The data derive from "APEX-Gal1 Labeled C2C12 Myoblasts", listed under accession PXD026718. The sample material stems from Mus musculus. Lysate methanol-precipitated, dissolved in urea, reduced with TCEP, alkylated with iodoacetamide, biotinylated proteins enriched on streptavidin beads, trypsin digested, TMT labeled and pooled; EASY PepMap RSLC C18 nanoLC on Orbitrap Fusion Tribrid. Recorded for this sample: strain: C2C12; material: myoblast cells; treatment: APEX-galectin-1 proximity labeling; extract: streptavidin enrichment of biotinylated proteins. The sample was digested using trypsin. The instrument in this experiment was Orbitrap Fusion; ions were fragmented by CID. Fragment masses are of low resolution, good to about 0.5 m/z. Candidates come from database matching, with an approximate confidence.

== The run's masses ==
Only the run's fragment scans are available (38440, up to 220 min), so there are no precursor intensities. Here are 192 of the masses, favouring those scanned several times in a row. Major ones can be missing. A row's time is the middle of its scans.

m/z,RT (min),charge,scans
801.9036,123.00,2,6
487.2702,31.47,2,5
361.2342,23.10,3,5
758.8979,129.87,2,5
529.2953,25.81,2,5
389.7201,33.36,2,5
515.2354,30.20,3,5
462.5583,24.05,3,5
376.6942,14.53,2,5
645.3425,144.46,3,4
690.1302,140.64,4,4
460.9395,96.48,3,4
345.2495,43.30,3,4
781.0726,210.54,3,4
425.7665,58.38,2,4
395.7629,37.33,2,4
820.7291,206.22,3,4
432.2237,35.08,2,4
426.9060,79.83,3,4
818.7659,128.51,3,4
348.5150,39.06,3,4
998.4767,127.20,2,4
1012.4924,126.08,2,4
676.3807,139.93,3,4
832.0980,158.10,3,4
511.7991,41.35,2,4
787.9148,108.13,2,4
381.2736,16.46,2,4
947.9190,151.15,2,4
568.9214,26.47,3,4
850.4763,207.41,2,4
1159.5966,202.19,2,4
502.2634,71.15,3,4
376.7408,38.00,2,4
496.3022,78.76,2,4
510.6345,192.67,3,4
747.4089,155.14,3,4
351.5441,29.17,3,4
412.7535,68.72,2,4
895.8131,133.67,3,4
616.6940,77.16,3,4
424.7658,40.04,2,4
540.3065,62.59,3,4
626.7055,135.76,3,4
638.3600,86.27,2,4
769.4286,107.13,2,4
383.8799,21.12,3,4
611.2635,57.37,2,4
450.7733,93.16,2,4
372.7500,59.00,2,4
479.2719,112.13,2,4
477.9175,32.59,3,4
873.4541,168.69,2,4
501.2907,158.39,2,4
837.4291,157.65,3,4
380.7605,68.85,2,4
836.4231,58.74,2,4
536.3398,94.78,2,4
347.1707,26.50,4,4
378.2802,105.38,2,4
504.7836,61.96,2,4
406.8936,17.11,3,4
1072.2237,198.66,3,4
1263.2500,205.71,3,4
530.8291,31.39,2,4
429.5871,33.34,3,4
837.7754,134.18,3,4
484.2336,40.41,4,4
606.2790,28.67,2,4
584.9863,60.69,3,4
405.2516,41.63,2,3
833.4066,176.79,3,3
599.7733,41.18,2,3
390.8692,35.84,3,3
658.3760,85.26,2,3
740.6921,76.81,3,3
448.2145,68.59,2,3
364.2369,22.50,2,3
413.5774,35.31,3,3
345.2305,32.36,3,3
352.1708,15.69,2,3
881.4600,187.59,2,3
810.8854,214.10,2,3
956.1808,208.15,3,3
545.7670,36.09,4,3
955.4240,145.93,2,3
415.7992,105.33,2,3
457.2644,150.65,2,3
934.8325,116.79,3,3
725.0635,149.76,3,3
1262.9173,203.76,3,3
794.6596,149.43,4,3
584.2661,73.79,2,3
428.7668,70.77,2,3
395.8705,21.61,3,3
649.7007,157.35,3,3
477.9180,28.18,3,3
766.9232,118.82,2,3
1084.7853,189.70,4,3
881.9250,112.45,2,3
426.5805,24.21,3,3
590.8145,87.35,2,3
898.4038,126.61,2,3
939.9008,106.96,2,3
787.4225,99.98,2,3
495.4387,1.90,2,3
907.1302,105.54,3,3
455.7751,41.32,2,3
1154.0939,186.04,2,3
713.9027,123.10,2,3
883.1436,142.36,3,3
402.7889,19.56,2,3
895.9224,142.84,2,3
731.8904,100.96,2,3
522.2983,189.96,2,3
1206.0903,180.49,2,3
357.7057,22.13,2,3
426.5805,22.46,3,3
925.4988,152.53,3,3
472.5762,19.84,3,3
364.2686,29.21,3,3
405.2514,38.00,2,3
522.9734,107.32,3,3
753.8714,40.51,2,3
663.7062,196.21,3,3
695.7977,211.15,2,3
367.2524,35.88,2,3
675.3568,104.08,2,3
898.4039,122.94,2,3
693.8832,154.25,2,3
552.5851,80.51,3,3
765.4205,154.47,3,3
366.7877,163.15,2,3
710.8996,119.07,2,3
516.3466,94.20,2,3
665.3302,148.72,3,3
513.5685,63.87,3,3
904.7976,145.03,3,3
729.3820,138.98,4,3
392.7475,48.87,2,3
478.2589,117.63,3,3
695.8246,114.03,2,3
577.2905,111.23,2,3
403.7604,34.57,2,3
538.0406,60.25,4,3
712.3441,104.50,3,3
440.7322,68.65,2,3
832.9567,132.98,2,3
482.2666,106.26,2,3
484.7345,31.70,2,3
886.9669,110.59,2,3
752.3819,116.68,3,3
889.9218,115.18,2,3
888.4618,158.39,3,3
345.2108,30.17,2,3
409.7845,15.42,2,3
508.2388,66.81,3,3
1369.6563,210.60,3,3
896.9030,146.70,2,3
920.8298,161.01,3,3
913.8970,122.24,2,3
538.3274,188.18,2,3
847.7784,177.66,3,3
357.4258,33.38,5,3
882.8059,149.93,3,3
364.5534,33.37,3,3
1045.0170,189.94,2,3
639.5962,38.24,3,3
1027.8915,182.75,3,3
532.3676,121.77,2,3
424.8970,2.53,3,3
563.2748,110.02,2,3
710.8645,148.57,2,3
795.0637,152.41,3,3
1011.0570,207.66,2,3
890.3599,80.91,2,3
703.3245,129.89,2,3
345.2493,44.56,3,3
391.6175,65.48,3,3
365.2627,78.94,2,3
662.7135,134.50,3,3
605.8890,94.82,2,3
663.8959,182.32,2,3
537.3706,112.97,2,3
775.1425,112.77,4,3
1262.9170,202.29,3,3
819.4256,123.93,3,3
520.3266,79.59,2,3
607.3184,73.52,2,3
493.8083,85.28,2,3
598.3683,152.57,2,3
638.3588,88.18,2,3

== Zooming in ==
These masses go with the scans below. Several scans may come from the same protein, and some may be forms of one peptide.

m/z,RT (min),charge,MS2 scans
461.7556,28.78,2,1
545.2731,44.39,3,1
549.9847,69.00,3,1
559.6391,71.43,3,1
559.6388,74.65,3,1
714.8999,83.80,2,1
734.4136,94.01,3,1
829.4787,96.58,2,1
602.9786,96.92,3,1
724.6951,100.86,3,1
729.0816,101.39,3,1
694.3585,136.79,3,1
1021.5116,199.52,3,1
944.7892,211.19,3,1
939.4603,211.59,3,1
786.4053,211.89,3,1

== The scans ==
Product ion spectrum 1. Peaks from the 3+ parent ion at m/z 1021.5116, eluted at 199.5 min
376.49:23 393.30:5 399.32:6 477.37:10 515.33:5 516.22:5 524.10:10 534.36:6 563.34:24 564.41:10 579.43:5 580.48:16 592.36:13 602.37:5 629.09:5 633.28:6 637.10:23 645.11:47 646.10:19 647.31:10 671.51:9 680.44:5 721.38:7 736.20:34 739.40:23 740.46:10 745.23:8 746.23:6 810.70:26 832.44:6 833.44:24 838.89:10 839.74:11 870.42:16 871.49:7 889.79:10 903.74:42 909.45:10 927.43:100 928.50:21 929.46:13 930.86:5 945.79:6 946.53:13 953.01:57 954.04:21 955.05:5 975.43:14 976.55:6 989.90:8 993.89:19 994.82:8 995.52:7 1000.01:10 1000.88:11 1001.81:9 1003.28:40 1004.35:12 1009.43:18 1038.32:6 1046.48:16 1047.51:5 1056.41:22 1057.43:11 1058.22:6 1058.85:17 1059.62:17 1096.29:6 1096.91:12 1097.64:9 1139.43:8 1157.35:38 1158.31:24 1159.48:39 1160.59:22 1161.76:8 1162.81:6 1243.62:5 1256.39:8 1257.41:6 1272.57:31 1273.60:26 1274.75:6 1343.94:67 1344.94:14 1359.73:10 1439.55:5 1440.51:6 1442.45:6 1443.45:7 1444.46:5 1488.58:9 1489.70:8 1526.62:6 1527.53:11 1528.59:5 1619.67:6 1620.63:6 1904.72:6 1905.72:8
Hits:
- (tmt)-YGLPDSLAILSEMGEVTEGMM(ox)DTK(tmt) as its M+1 isotope, 95%
Protein: PAT complex subunit CCDC47 (Ccdc47, Q9D024)
Peak identities: 477.37 = y(2), 592.36 = y(3), 739.40 = y(4), 870.42 = y(5), 927.43 = y(6), 1056.41 = y(7), 1157.35 = y(8), 579.43 = y(8)^2, 1256.39 = y(9), 1442.45 = y(11), 393.30 = b(1), 563.34 = b(3), 975.43 = b(7), 1046.48 = b(8), 1159.48 = b(9), 580.48 = b(9)^2, 1272.57 = b(10), 1359.73 = b(11), 1488.58 = b(12), 1619.67 = b(13), 810.70 = b(13)^2, 838.89 = b(14)^2, 903.74 = b(15)^2, 953.01 = b(16)^2, 1003.28 = b(17)^2, 1096.91 = b(19)^2, 1343.94 = b(23)^2, 721.38 = y(4)-H2O, 909.45 = y(6)-H2O, 1139.43 = y(8)-H2O, 736.20 = b(12)-H2O^2, 564.41 = b(3) M+1, 740.46 = y(4) M+1, 871.49 = y(5) M+1, 928.50 = y(6) M+1, 976.55 = b(7) M+1, 1047.51 = b(8) M+1, 1057.43 = y(7) M+1, 1158.31 = y(8) M+1, 1160.59 = b(9) M+1, 1257.41 = y(9) M+1, 1273.60 = b(10) M+1, 1443.45 = y(11) M+1, 1489.70 = b(12) M+1, 1620.63 = b(13) M+1

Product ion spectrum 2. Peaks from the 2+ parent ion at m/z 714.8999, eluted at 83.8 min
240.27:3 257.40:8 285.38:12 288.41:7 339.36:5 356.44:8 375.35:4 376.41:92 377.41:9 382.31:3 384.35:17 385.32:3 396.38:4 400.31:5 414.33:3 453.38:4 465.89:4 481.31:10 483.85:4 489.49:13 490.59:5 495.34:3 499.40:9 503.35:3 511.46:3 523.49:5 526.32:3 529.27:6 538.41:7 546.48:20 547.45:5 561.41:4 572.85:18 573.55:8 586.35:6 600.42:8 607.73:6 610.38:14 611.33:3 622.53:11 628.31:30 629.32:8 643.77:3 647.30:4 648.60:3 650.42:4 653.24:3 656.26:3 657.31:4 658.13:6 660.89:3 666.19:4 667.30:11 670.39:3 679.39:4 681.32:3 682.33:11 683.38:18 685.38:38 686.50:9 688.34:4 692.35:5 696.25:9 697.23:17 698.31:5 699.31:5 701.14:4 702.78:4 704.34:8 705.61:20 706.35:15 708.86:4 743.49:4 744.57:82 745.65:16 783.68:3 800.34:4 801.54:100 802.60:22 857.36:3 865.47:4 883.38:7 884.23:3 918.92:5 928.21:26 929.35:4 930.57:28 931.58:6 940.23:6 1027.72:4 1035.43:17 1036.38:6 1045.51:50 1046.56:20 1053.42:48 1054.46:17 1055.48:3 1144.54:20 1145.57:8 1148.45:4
Hits:
- GGAVVDEGPTGIK(tmt), 99%
Protein: Monocarboxylate transporter 4 (Slc16a3, P57787)
Peak identities: 376.41 = y(1), 489.49 = y(2), 546.48 = y(3), 744.57 = y(5), 801.54 = y(6), 930.57 = y(7), 1045.51 = y(8), 1144.54 = y(9), 572.85 = y(9)^2, 622.53 = y(10)^2, 285.38 = b(4), 384.35 = b(5), 499.40 = b(6), 628.31 = b(7), 685.38 = b(8), 883.38 = b(10), 1053.42 = b(12), 481.31 = b(6)-H2O, 610.38 = b(7)-H2O, 667.30 = b(8)-H2O, 865.47 = b(10)-H2O, 1035.43 = b(12)-H2O, 377.41 = y(1) M+1, 385.32 = b(5) M+1, 490.59 = y(2) M+1, 547.45 = y(3) M+1, 611.33 = b(7)-H2O M+1, 629.32 = b(7) M+1, 686.50 = b(8) M+1, 745.65 = y(5) M+1, 802.60 = y(6) M+1, 884.23 = b(10) M+1, 931.58 = y(7) M+1, 1036.38 = b(12)-H2O M+1, 1046.56 = y(8) M+1, 1054.46 = b(12) M+1, 1145.57 = y(9) M+1

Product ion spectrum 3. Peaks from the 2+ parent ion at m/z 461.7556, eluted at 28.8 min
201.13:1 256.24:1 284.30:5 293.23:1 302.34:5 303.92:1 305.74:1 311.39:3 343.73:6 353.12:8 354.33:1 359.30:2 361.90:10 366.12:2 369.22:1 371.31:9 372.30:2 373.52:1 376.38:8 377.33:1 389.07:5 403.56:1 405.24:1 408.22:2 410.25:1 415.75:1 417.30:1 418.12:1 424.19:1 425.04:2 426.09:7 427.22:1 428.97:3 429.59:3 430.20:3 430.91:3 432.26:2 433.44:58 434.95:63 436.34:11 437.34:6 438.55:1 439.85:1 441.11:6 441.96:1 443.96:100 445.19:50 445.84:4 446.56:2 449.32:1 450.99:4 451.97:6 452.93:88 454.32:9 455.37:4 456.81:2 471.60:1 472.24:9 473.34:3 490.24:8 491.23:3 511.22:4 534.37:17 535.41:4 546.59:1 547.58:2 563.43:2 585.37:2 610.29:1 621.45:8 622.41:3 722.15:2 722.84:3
Hits:
- EATSTGK(tmt), 90%
Protein: PAT complex subunit CCDC47 (Ccdc47, Q9D024)
Peak identities: 376.38 = y(1), 433.44 = y(2), 534.37 = y(3), 621.45 = y(4), 311.39 = y(4)^2, 361.90 = y(5)^2, 490.24 = b(5), 359.30 = y(1)-NH3, 284.30 = b(3)-H2O, 371.31 = b(4)-H2O, 472.24 = b(5)-H2O, 452.93 = precursor-H2O^2, 372.30 = b(4)-H2O M+1, 377.33 = y(1) M+1, 473.34 = b(5)-H2O M+1, 491.23 = b(5) M+1, 535.41 = y(3) M+1, 622.41 = y(4) M+1

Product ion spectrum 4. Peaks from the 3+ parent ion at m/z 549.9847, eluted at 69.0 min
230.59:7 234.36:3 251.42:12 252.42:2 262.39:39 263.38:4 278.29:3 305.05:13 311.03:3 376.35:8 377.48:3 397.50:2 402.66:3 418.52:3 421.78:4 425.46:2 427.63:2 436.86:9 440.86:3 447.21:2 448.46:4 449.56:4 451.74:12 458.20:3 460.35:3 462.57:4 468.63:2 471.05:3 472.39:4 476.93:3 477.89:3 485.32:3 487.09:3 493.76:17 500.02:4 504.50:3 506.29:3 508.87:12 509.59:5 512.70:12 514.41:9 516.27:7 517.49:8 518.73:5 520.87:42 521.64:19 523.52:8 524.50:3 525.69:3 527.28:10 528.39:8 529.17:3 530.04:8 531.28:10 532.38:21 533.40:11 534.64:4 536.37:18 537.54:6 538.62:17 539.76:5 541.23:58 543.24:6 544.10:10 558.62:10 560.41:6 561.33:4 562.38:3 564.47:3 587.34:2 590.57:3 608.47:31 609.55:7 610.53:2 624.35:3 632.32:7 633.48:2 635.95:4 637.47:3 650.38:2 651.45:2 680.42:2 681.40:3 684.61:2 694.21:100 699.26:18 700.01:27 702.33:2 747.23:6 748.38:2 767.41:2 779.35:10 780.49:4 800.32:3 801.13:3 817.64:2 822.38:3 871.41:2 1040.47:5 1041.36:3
Hits:
- LHK(tmt)PPVDVGVDSR, 99%
Protein: Monocarboxylate transporter 4 (Slc16a3, P57787)
Peak identities: 262.39 = y(2), 520.87 = y(10)^2, 251.42 = b(2), 608.47 = b(3), 305.05 = b(3)^2, 451.74 = b(6)^2, 508.87 = b(7)^2, 558.62 = b(8)^2, 694.21 = b(11)^2, 512.70 = y(12)^3 or y(10)-NH3^2, 544.10 = precursor-H2O^3, 609.55 = b(3) M+1

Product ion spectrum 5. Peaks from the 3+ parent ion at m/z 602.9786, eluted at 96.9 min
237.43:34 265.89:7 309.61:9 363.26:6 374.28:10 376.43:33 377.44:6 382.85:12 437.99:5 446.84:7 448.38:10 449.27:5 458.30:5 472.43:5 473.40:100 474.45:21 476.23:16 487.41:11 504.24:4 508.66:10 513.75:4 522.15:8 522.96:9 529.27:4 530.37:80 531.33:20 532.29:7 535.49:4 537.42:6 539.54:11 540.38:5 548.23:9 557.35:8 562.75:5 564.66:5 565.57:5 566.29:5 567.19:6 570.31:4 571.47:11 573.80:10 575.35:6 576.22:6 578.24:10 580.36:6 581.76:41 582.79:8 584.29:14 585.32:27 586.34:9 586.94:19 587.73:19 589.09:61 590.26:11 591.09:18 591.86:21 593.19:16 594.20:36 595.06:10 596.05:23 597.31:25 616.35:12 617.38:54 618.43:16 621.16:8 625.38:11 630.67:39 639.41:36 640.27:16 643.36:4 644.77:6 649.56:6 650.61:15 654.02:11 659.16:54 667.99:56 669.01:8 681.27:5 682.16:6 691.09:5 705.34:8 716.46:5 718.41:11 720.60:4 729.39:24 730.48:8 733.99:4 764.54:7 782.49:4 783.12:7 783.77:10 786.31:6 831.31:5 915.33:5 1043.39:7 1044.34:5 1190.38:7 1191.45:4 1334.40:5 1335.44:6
Hits:
- IESVHFSDQFSGPK(tmt), 99%
Protein: PAT complex subunit CCDC47 (Ccdc47, Q9D024)
Peak identities: 376.43 = y(1), 473.40 = y(2), 237.43 = y(2)^2, 530.37 = y(3), 617.38 = y(4), 764.54 = y(5), 382.85 = y(5)^2, 504.24 = y(7)^2, 783.12 = y(12)^2, 566.29 = b(5), 915.33 = b(8), 458.30 = b(8)^2, 1043.39 = b(9), 596.05 = b(10)^2, 639.41 = b(11)^2, 667.99 = b(12)^2, 716.46 = b(13)^2, 586.94 = b(10)-H2O^2, 548.23 = b(5)-H2O or y(8)^2, 597.31 = precursor-H2O^3, 377.44 = y(1) M+1, 474.45 = y(2) M+1, 531.33 = y(3) M+1, 618.43 = y(4) M+1, 1044.34 = b(9) M+1

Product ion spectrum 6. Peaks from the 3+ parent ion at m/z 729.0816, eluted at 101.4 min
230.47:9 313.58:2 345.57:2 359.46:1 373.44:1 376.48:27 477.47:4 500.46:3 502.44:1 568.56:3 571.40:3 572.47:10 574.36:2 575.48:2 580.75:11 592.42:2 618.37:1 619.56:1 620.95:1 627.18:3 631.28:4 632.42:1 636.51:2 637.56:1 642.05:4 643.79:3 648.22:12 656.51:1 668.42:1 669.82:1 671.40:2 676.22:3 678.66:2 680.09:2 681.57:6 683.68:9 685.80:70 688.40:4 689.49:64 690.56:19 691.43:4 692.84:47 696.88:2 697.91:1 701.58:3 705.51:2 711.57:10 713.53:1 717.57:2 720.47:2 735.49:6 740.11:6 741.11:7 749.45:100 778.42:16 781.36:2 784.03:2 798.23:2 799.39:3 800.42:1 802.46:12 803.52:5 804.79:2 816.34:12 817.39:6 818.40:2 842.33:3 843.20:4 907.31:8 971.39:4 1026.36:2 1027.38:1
Hits:
- IMQEEGQPLK(tmt)LPDTK(tmt), 99%
Protein: PAT complex subunit CCDC47 (Ccdc47, Q9D024)
Peak identities: 376.48 = y(1), 477.47 = y(2), 592.42 = y(3), 689.49 = y(4), 802.46 = y(5), 580.75 = y(6)^2, 685.80 = y(8)^2, 778.42 = y(10)^2, 907.31 = y(12)^2, 971.39 = y(13)^2, 631.28 = b(5), 688.40 = b(6), 816.34 = b(7), 692.84 = b(10)^2, 799.39 = b(7)-NH3, 683.68 = b(10)-H2O^2, 632.42 = b(5) M+1, 690.56 = y(4) M+1, 800.42 = b(7)-NH3 M+1, 803.52 = y(5) M+1, 817.39 = b(7) M+1

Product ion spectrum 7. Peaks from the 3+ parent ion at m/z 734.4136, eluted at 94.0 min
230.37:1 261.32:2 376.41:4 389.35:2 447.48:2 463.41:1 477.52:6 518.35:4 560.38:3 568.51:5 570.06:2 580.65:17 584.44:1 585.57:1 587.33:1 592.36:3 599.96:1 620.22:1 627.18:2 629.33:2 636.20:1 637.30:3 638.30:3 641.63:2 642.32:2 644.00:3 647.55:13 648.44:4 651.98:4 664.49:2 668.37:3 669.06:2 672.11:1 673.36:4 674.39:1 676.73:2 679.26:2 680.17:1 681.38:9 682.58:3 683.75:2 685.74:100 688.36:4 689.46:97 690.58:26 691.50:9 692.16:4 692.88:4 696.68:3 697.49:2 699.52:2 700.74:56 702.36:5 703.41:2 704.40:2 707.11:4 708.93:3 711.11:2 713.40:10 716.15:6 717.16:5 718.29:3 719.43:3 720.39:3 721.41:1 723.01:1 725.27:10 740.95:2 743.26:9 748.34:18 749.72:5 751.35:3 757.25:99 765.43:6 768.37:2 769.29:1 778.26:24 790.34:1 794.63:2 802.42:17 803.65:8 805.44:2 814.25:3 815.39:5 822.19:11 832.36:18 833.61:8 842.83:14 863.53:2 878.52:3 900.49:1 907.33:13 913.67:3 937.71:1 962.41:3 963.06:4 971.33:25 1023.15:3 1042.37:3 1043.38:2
Relative to scan 6, the neutral mass is about 16.00 Da heavier. Recurring here: that scan's y(3), y(4), y(5), y(6)^2, y(8)^2, y(10)^2, y(12)^2 and y(13)^2. Moved by the same mass, divided by the ion's charge: scan 6's b(5) to 647.55, b(7) to 832.36, b(10)^2 to 700.74.
Hits:
- IM(ox)QEEGQPLK(tmt)LPDTK(tmt), 99%
Protein: PAT complex subunit CCDC47 (Ccdc47, Q9D024)
Peak identities: 376.41 = y(1), 477.52 = y(2), 592.36 = y(3), 689.46 = y(4), 802.42 = y(5), 580.65 = y(6)^2, 685.74 = y(8)^2, 749.72 = y(9)^2, 778.26 = y(10)^2, 842.83 = y(11)^2, 907.33 = y(12)^2, 971.33 = y(13)^2, 518.35 = b(4), 647.55 = b(5), 832.36 = b(7), 700.74 = b(10)^2, 757.25 = b(11)^2, 913.67 = b(14)^2, 629.33 = b(5)-H2O, 748.34 = b(11)-H2O^2 or b(11)-NH3^2, 648.44 = b(5) M+1, 690.58 = y(4) M+1

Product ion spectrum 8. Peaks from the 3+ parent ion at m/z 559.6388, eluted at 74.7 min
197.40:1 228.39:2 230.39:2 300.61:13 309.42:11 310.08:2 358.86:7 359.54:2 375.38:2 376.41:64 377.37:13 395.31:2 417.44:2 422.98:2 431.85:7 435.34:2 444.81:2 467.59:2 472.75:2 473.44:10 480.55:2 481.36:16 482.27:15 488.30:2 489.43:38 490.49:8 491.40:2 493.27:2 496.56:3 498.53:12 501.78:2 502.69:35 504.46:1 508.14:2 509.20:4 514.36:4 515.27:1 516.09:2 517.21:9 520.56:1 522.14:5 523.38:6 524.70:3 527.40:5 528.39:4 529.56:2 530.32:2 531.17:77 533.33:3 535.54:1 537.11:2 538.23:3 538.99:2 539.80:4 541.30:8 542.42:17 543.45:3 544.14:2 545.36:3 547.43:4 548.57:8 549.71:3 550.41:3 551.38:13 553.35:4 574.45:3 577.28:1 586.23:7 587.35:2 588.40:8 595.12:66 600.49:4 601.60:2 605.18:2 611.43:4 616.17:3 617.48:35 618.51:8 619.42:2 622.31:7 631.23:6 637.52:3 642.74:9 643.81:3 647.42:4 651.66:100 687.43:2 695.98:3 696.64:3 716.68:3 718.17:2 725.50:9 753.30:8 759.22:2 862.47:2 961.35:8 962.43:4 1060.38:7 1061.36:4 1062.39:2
Hits:
- M(ox)MRPVSDQVQIK(tmt), 65%
- MM(ox)RPVSDQVQIK(tmt), 35%
The site of the modification is ambiguous.
Protein: PAT complex subunit CCDC47 (Ccdc47, Q9D024)
Peak identities, assuming the first: 376.41 = y(1), 489.43 = y(2), 617.48 = y(3), 309.42 = y(3)^2, 716.68 = y(4), 631.23 = b(5), 961.35 = b(8), 481.36 = b(8)^2, 531.17 = b(9)^2, 595.12 = b(10)^2, 651.66 = b(11)^2, 600.49 = y(3)-NH3, 642.74 = b(11)-H2O^2 or b(11)-NH3^2, 377.37 = y(1) M+1, 490.49 = y(2) M+1, 601.60 = y(3)-NH3 M+1, 618.51 = y(3) M+1, 962.43 = b(8) M+1

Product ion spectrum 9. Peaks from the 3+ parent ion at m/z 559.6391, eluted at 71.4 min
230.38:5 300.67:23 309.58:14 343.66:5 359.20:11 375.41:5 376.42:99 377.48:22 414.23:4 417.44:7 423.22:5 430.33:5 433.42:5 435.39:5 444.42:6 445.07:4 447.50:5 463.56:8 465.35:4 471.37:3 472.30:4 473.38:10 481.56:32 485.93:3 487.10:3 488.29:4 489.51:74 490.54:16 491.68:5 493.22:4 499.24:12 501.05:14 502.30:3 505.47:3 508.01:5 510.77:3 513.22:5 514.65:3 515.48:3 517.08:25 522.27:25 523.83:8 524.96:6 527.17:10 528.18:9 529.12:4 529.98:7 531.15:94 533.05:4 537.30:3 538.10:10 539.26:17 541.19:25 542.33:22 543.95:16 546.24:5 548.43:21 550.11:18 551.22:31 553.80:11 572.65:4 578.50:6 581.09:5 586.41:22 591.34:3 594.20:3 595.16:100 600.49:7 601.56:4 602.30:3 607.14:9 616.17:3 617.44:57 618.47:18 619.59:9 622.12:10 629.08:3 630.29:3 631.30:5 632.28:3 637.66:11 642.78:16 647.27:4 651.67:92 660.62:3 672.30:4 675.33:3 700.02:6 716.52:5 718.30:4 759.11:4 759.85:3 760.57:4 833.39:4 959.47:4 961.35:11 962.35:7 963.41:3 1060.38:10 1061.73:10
Hits:
- M(ox)MRPVSDQVQIK(tmt), 55%
- MM(ox)RPVSDQVQIK(tmt), 40%
The site of the modification is ambiguous.
Protein: PAT complex subunit CCDC47 (Ccdc47, Q9D024)
Peak identities, assuming the first: 376.42 = y(1), 489.51 = y(2), 617.44 = y(3), 309.58 = y(3)^2, 716.52 = y(4), 622.12 = y(9)^2, 700.02 = y(10)^2, 435.39 = b(3), 631.30 = b(5), 718.30 = b(6), 833.39 = b(7), 961.35 = b(8), 481.56 = b(8)^2, 531.15 = b(9)^2, 595.16 = b(10)^2, 651.67 = b(11)^2, 553.80 = precursor-H2O^3, 377.48 = y(1) M+1, 490.54 = y(2) M+1, 618.47 = y(3) M+1, 962.35 = b(8) M+1

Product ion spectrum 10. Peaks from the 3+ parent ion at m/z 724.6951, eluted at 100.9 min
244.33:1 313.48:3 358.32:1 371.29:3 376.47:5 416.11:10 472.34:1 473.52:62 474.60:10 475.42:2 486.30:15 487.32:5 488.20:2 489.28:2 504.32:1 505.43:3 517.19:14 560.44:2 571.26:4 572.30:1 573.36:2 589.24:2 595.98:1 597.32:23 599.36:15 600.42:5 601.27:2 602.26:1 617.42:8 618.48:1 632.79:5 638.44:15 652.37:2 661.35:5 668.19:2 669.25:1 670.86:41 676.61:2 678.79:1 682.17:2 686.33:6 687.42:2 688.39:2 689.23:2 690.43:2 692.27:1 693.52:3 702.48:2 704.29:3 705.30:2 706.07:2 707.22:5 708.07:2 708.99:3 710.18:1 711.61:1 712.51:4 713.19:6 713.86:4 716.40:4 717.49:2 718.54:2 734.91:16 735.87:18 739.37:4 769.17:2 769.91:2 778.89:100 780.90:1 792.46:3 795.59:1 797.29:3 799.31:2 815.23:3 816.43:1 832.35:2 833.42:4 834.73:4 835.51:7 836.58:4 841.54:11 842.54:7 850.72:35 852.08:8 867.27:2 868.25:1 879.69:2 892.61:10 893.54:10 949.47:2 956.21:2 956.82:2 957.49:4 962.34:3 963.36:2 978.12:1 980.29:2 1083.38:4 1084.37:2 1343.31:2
Hits:
- EMQDLSEFC(cam)SDK(tmt)PK(tmt), 99%
Protein: PAT complex subunit CCDC47 (Ccdc47, Q9D024)
Peak identities: 376.47 = y(1), 473.52 = y(2), 416.11 = y(3)^2, 517.19 = y(5)^2, 597.32 = y(6)^2, 670.86 = y(7)^2, 734.91 = y(8)^2, 778.89 = y(9)^2, 892.61 = y(11)^2, 956.82 = y(12)^2, 638.44 = y(12)^3, 617.42 = b(5), 704.29 = b(6), 833.42 = b(7), 850.72 = b(12)^2, 371.29 = b(3)-H2O, 486.30 = b(4)-H2O, 599.36 = b(5)-H2O, 686.33 = b(6)-H2O, 841.54 = b(12)-H2O^2, 474.60 = y(2) M+1, 618.48 = b(5) M+1, 687.42 = b(6)-H2O M+1, 705.30 = b(6) M+1

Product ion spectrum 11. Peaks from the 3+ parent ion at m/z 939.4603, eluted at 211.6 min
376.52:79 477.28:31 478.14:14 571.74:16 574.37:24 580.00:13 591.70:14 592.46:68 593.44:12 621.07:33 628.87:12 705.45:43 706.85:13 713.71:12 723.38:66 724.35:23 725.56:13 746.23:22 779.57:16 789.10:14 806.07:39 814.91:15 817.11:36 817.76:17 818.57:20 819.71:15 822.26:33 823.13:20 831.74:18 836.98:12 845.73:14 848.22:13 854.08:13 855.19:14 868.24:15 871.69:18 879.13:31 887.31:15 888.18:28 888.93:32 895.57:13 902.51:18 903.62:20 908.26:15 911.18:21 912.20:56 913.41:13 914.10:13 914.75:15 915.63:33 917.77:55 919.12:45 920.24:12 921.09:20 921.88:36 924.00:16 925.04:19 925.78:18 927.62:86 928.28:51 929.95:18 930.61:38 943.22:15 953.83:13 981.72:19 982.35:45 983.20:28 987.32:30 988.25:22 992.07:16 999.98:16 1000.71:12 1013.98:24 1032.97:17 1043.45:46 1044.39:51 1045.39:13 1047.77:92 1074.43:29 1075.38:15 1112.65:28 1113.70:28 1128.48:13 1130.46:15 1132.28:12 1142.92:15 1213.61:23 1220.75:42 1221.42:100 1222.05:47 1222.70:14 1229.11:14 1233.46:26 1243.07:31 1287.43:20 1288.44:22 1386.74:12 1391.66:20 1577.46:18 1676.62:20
Hits:
- YGLPDSLAILSEMGEVTEGMMDTK(tmt), 99%
Protein: PAT complex subunit CCDC47 (Ccdc47, Q9D024)
Peak identities: 376.52 = y(1), 477.28 = y(2), 592.46 = y(3), 723.38 = y(4), 621.07 = y(9)^2, 779.57 = y(12)^2, 887.31 = y(14)^2, 1000.71 = y(16)^2, 746.23 = b(7), 930.61 = b(9), 1043.45 = b(10), 1130.46 = b(11), 789.10 = b(15)^2, 888.93 = b(17)^2, 953.83 = b(18)^2, 982.35 = b(19)^2, 1047.77 = b(20)^2, 1221.42 = b(23)^2, 574.37 = y(3)-H2O, 1222.70 = y(9)-H2O, 1112.65 = b(11)-H2O, 593.44 = y(3) M+1, 724.35 = y(4) M+1

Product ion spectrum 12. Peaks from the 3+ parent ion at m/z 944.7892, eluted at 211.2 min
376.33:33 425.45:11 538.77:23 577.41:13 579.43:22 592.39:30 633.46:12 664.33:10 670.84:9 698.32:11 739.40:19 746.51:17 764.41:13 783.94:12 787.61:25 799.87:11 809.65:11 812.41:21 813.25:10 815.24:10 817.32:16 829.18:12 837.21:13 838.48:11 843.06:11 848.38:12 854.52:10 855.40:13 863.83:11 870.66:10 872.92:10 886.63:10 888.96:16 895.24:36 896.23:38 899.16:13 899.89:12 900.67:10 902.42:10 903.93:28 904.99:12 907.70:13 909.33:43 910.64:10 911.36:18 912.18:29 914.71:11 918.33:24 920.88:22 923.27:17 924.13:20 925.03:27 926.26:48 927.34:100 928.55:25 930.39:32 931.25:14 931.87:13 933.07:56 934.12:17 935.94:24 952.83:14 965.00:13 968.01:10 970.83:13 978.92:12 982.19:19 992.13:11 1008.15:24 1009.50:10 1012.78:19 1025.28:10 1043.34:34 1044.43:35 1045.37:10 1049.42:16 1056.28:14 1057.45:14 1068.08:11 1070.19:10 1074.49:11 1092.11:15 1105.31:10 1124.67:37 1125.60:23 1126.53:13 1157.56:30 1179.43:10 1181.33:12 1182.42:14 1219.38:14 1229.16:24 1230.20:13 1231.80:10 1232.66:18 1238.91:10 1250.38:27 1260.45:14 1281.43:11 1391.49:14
Against scan 11, the neutral mass is about 15.99 Da heavier. Shared peaks include scan 11's b(9), b(17)^2, b(19)^2, y(1) and y(3). Moved by the same mass, divided by the ion's charge: scan 11's b(23)^2 to 1229.16, y(4) to 739.40, y(12)^2 to 787.61, y(14)^2 to 895.24.
Hits:
- YGLPDSLAILSEMGEVTEGMM(ox)DTK(tmt), 95%
Protein: PAT complex subunit CCDC47 (Ccdc47, Q9D024)
Peak identities: 376.33 = y(1), 592.39 = y(3), 739.40 = y(4), 927.34 = y(6), 1056.28 = y(7), 1157.56 = y(8), 787.61 = y(12)^2, 895.24 = y(14)^2, 1044.43 = y(17)^2, 1250.38 = y(21)^2, 817.32 = b(8), 930.39 = b(9), 838.48 = b(16)^2, 888.96 = b(17)^2, 982.19 = b(19)^2, 1229.16 = b(23)^2, 931.25 = b(9) M+1

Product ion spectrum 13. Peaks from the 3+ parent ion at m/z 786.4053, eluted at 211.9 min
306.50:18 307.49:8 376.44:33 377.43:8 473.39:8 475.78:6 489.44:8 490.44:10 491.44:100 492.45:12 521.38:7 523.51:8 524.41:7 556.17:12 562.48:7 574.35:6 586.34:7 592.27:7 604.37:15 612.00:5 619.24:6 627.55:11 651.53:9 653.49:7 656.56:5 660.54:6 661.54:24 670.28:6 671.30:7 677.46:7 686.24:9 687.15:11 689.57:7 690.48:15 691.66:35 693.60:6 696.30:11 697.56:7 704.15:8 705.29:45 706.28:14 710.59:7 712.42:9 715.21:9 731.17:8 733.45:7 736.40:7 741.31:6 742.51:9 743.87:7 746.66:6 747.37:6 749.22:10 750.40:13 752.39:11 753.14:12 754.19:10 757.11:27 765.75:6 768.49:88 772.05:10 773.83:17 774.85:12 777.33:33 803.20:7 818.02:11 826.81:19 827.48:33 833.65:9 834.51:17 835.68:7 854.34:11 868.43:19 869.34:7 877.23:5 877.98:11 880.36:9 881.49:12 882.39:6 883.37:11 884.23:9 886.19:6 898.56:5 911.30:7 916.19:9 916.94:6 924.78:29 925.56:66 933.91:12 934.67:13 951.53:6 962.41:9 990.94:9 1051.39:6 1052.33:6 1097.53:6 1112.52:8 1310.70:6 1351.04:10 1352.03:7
Hits:
- DM(ox)ESLLPLMNMVIYSIDK(tmt), 85%
- other, 15%
Protein: PAT complex subunit CCDC47 (Ccdc47, Q9D024)
Peak identities: 376.44 = y(1), 491.44 = y(2), 604.37 = y(3), 691.66 = y(4), 656.56 = y(9)^2, 592.27 = b(5), 705.29 = b(6), 696.30 = b(12)^2, 752.39 = b(13)^2, 473.39 = y(2)-H2O, 574.35 = b(5)-H2O, 687.15 = b(12)-H2O^2, 377.43 = y(1) M+1, 492.45 = y(2) M+1, 706.28 = b(6) M+1

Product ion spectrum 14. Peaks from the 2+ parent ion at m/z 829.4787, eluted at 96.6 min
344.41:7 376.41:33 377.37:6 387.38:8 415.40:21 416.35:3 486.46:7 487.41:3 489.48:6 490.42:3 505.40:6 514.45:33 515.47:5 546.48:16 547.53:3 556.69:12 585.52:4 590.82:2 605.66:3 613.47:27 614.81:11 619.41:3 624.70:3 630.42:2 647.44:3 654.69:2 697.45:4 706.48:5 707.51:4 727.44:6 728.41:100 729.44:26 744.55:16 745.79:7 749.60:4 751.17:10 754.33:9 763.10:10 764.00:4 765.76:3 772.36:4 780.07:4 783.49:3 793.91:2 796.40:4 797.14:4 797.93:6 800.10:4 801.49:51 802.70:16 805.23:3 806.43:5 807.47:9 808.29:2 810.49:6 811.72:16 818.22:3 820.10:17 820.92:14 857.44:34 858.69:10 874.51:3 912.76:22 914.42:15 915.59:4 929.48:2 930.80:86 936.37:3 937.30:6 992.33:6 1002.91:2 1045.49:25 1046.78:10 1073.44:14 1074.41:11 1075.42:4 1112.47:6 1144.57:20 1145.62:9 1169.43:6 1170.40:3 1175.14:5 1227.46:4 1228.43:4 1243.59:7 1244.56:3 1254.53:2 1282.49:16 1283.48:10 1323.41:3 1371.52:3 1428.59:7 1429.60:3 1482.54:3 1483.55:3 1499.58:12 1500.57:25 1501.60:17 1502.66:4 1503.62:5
Relative to scan 2, the neutral mass is about 229.16 Da heavier. Shared peaks include that scan's y(1), y(2), y(3), y(5), y(6), y(7), y(8) and y(9). Shifted by that mass: scan 2's b(4) to 514.45, b(5) to 613.47, b(6) to 728.41, b(7) to 857.44, b(8) to 914.42.
Hits:
- (tmt)-GGAVVDEGPTGIK(tmt), 99%
Protein: Monocarboxylate transporter 4 (Slc16a3, P57787)
Peak identities: 376.41 = y(1), 489.48 = y(2), 546.48 = y(3), 647.44 = y(4), 744.55 = y(5), 801.49 = y(6), 930.80 = y(7), 1045.49 = y(8), 1144.57 = y(9), 344.41 = b(2), 415.40 = b(3), 514.45 = b(4), 613.47 = b(5), 728.41 = b(6), 857.44 = b(7), 914.42 = b(8), 1112.47 = b(10), 1282.49 = b(12), 630.42 = y(4)-NH3, 727.44 = y(5)-NH3, 783.49 = y(6)-H2O, 387.38 = a(3), 486.46 = a(4), 585.52 = a(5), 377.37 = y(1) M+1, 416.35 = b(3) M+1, 515.47 = b(4) M+1, 547.53 = y(3) M+1, 729.44 = b(6) M+1, 915.59 = b(8) M+1, 1145.62 = y(9) M+1, 1283.48 = b(12) M+1

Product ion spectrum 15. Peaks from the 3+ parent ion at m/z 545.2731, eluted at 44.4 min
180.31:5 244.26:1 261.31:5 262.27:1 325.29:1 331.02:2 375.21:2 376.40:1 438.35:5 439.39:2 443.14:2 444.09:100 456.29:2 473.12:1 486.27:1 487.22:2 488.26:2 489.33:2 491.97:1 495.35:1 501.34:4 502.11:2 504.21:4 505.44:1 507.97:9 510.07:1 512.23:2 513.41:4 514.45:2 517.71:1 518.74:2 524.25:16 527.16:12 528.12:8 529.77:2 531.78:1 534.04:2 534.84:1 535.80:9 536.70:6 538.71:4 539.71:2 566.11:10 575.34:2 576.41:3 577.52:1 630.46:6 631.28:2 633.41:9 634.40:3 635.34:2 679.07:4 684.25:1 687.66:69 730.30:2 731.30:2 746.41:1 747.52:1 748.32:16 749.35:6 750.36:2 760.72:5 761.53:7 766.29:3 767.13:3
Hits:
- IM(ox)NEEDPEK(tmt)QR, 99%
Protein: PAT complex subunit CCDC47 (Ccdc47, Q9D024)
Peak identities: 444.09 = y(5)^2, 501.34 = y(6)^2, 566.11 = y(7)^2, 630.46 = y(8)^2, 687.66 = y(9)^2, 507.97 = y(10)^3, 261.31 = b(2), 504.21 = b(4), 633.41 = b(5), 748.32 = b(6), 634.40 = b(5) M+1, 749.35 = b(6) M+1

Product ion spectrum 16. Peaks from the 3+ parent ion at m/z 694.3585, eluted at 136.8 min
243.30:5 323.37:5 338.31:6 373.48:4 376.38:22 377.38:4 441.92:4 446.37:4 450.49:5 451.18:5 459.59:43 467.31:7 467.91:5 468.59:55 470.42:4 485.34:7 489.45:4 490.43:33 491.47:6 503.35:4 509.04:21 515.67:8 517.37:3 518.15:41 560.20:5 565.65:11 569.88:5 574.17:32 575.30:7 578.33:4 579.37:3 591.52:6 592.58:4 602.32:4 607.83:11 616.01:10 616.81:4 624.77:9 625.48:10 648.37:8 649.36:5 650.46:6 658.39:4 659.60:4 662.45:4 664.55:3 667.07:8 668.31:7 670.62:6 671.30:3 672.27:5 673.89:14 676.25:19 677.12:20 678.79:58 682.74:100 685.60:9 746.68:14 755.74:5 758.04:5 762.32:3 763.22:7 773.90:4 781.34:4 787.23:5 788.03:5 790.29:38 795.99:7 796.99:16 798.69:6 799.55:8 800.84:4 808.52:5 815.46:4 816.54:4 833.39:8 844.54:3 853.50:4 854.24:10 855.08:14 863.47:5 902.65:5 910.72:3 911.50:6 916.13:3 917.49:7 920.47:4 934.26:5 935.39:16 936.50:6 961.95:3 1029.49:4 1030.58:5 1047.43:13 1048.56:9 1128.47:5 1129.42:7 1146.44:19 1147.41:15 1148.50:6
Hits:
- ELLESNFTLVGDDGTNK(tmt), 99%
Protein: PAT complex subunit CCDC47 (Ccdc47, Q9D024)
Peak identities: 376.38 = y(1), 490.43 = y(2), 648.37 = y(4), 935.39 = y(7), 468.59 = y(7)^2, 518.15 = y(8)^2, 624.77 = y(10)^2, 833.39 = b(7), 934.26 = b(8), 1047.43 = b(9), 1146.44 = b(10), 616.01 = y(10)-H2O^2, 509.04 = y(8)-H2O^2 or y(8)-NH3^2, 574.17 = y(9)^2 or b(10)^2, 377.38 = y(1) M+1, 491.47 = y(2) M+1, 936.50 = y(7) M+1, 1048.56 = b(9) M+1

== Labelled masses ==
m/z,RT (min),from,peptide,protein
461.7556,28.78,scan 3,EATSTGK(tmt),Ccdc47
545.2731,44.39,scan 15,IM(ox)NEEDPEK(tmt)QR,Ccdc47
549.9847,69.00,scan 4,LHK(tmt)PPVDVGVDSR,Slc16a3
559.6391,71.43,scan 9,M(ox)MRPVSDQVQIK(tmt) (site uncertain),Ccdc47
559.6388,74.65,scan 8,M(ox)MRPVSDQVQIK(tmt) (site uncertain),Ccdc47
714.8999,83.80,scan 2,GGAVVDEGPTGIK(tmt),Slc16a3
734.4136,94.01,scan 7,IM(ox)QEEGQPLK(tmt)LPDTK(tmt),Ccdc47
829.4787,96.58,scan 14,(tmt)-GGAVVDEGPTGIK(tmt),Slc16a3
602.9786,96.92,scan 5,IESVHFSDQFSGPK(tmt),Ccdc47
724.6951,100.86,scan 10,EMQDLSEFC(cam)SDK(tmt)PK(tmt),Ccdc47
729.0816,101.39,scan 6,IMQEEGQPLK(tmt)LPDTK(tmt),Ccdc47
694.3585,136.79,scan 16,ELLESNFTLVGDDGTNK(tmt),Ccdc47
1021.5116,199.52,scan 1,(tmt)-YGLPDSLAILSEMGEVTEGMM(ox)DTK(tmt) as its M+1 isotope,Ccdc47
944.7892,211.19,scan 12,YGLPDSLAILSEMGEVTEGMM(ox)DTK(tmt),Ccdc47
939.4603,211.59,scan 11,YGLPDSLAILSEMGEVTEGMMDTK(tmt),Ccdc47
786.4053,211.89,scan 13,DM(ox)ESLLPLMNMVIYSIDK(tmt),Ccdc47

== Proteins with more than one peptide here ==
- Scans 1, 3, 5, 6, 7, 8, 9, 10, 11, 12, 13, 15 and 16: 9 peptides of PAT complex subunit CCDC47 (Ccdc47, Q9D024). These scans cover residues 173-196, 237-248, 275-288, 293-316, 328-356, 375-392 and 444-454 of its 483 residues.
- Scans 2, 4 and 14: 2 peptides of Monocarboxylate transporter 4 (Slc16a3, P57787). These scans cover residues 2-14 and 434-446 of its 470 residues.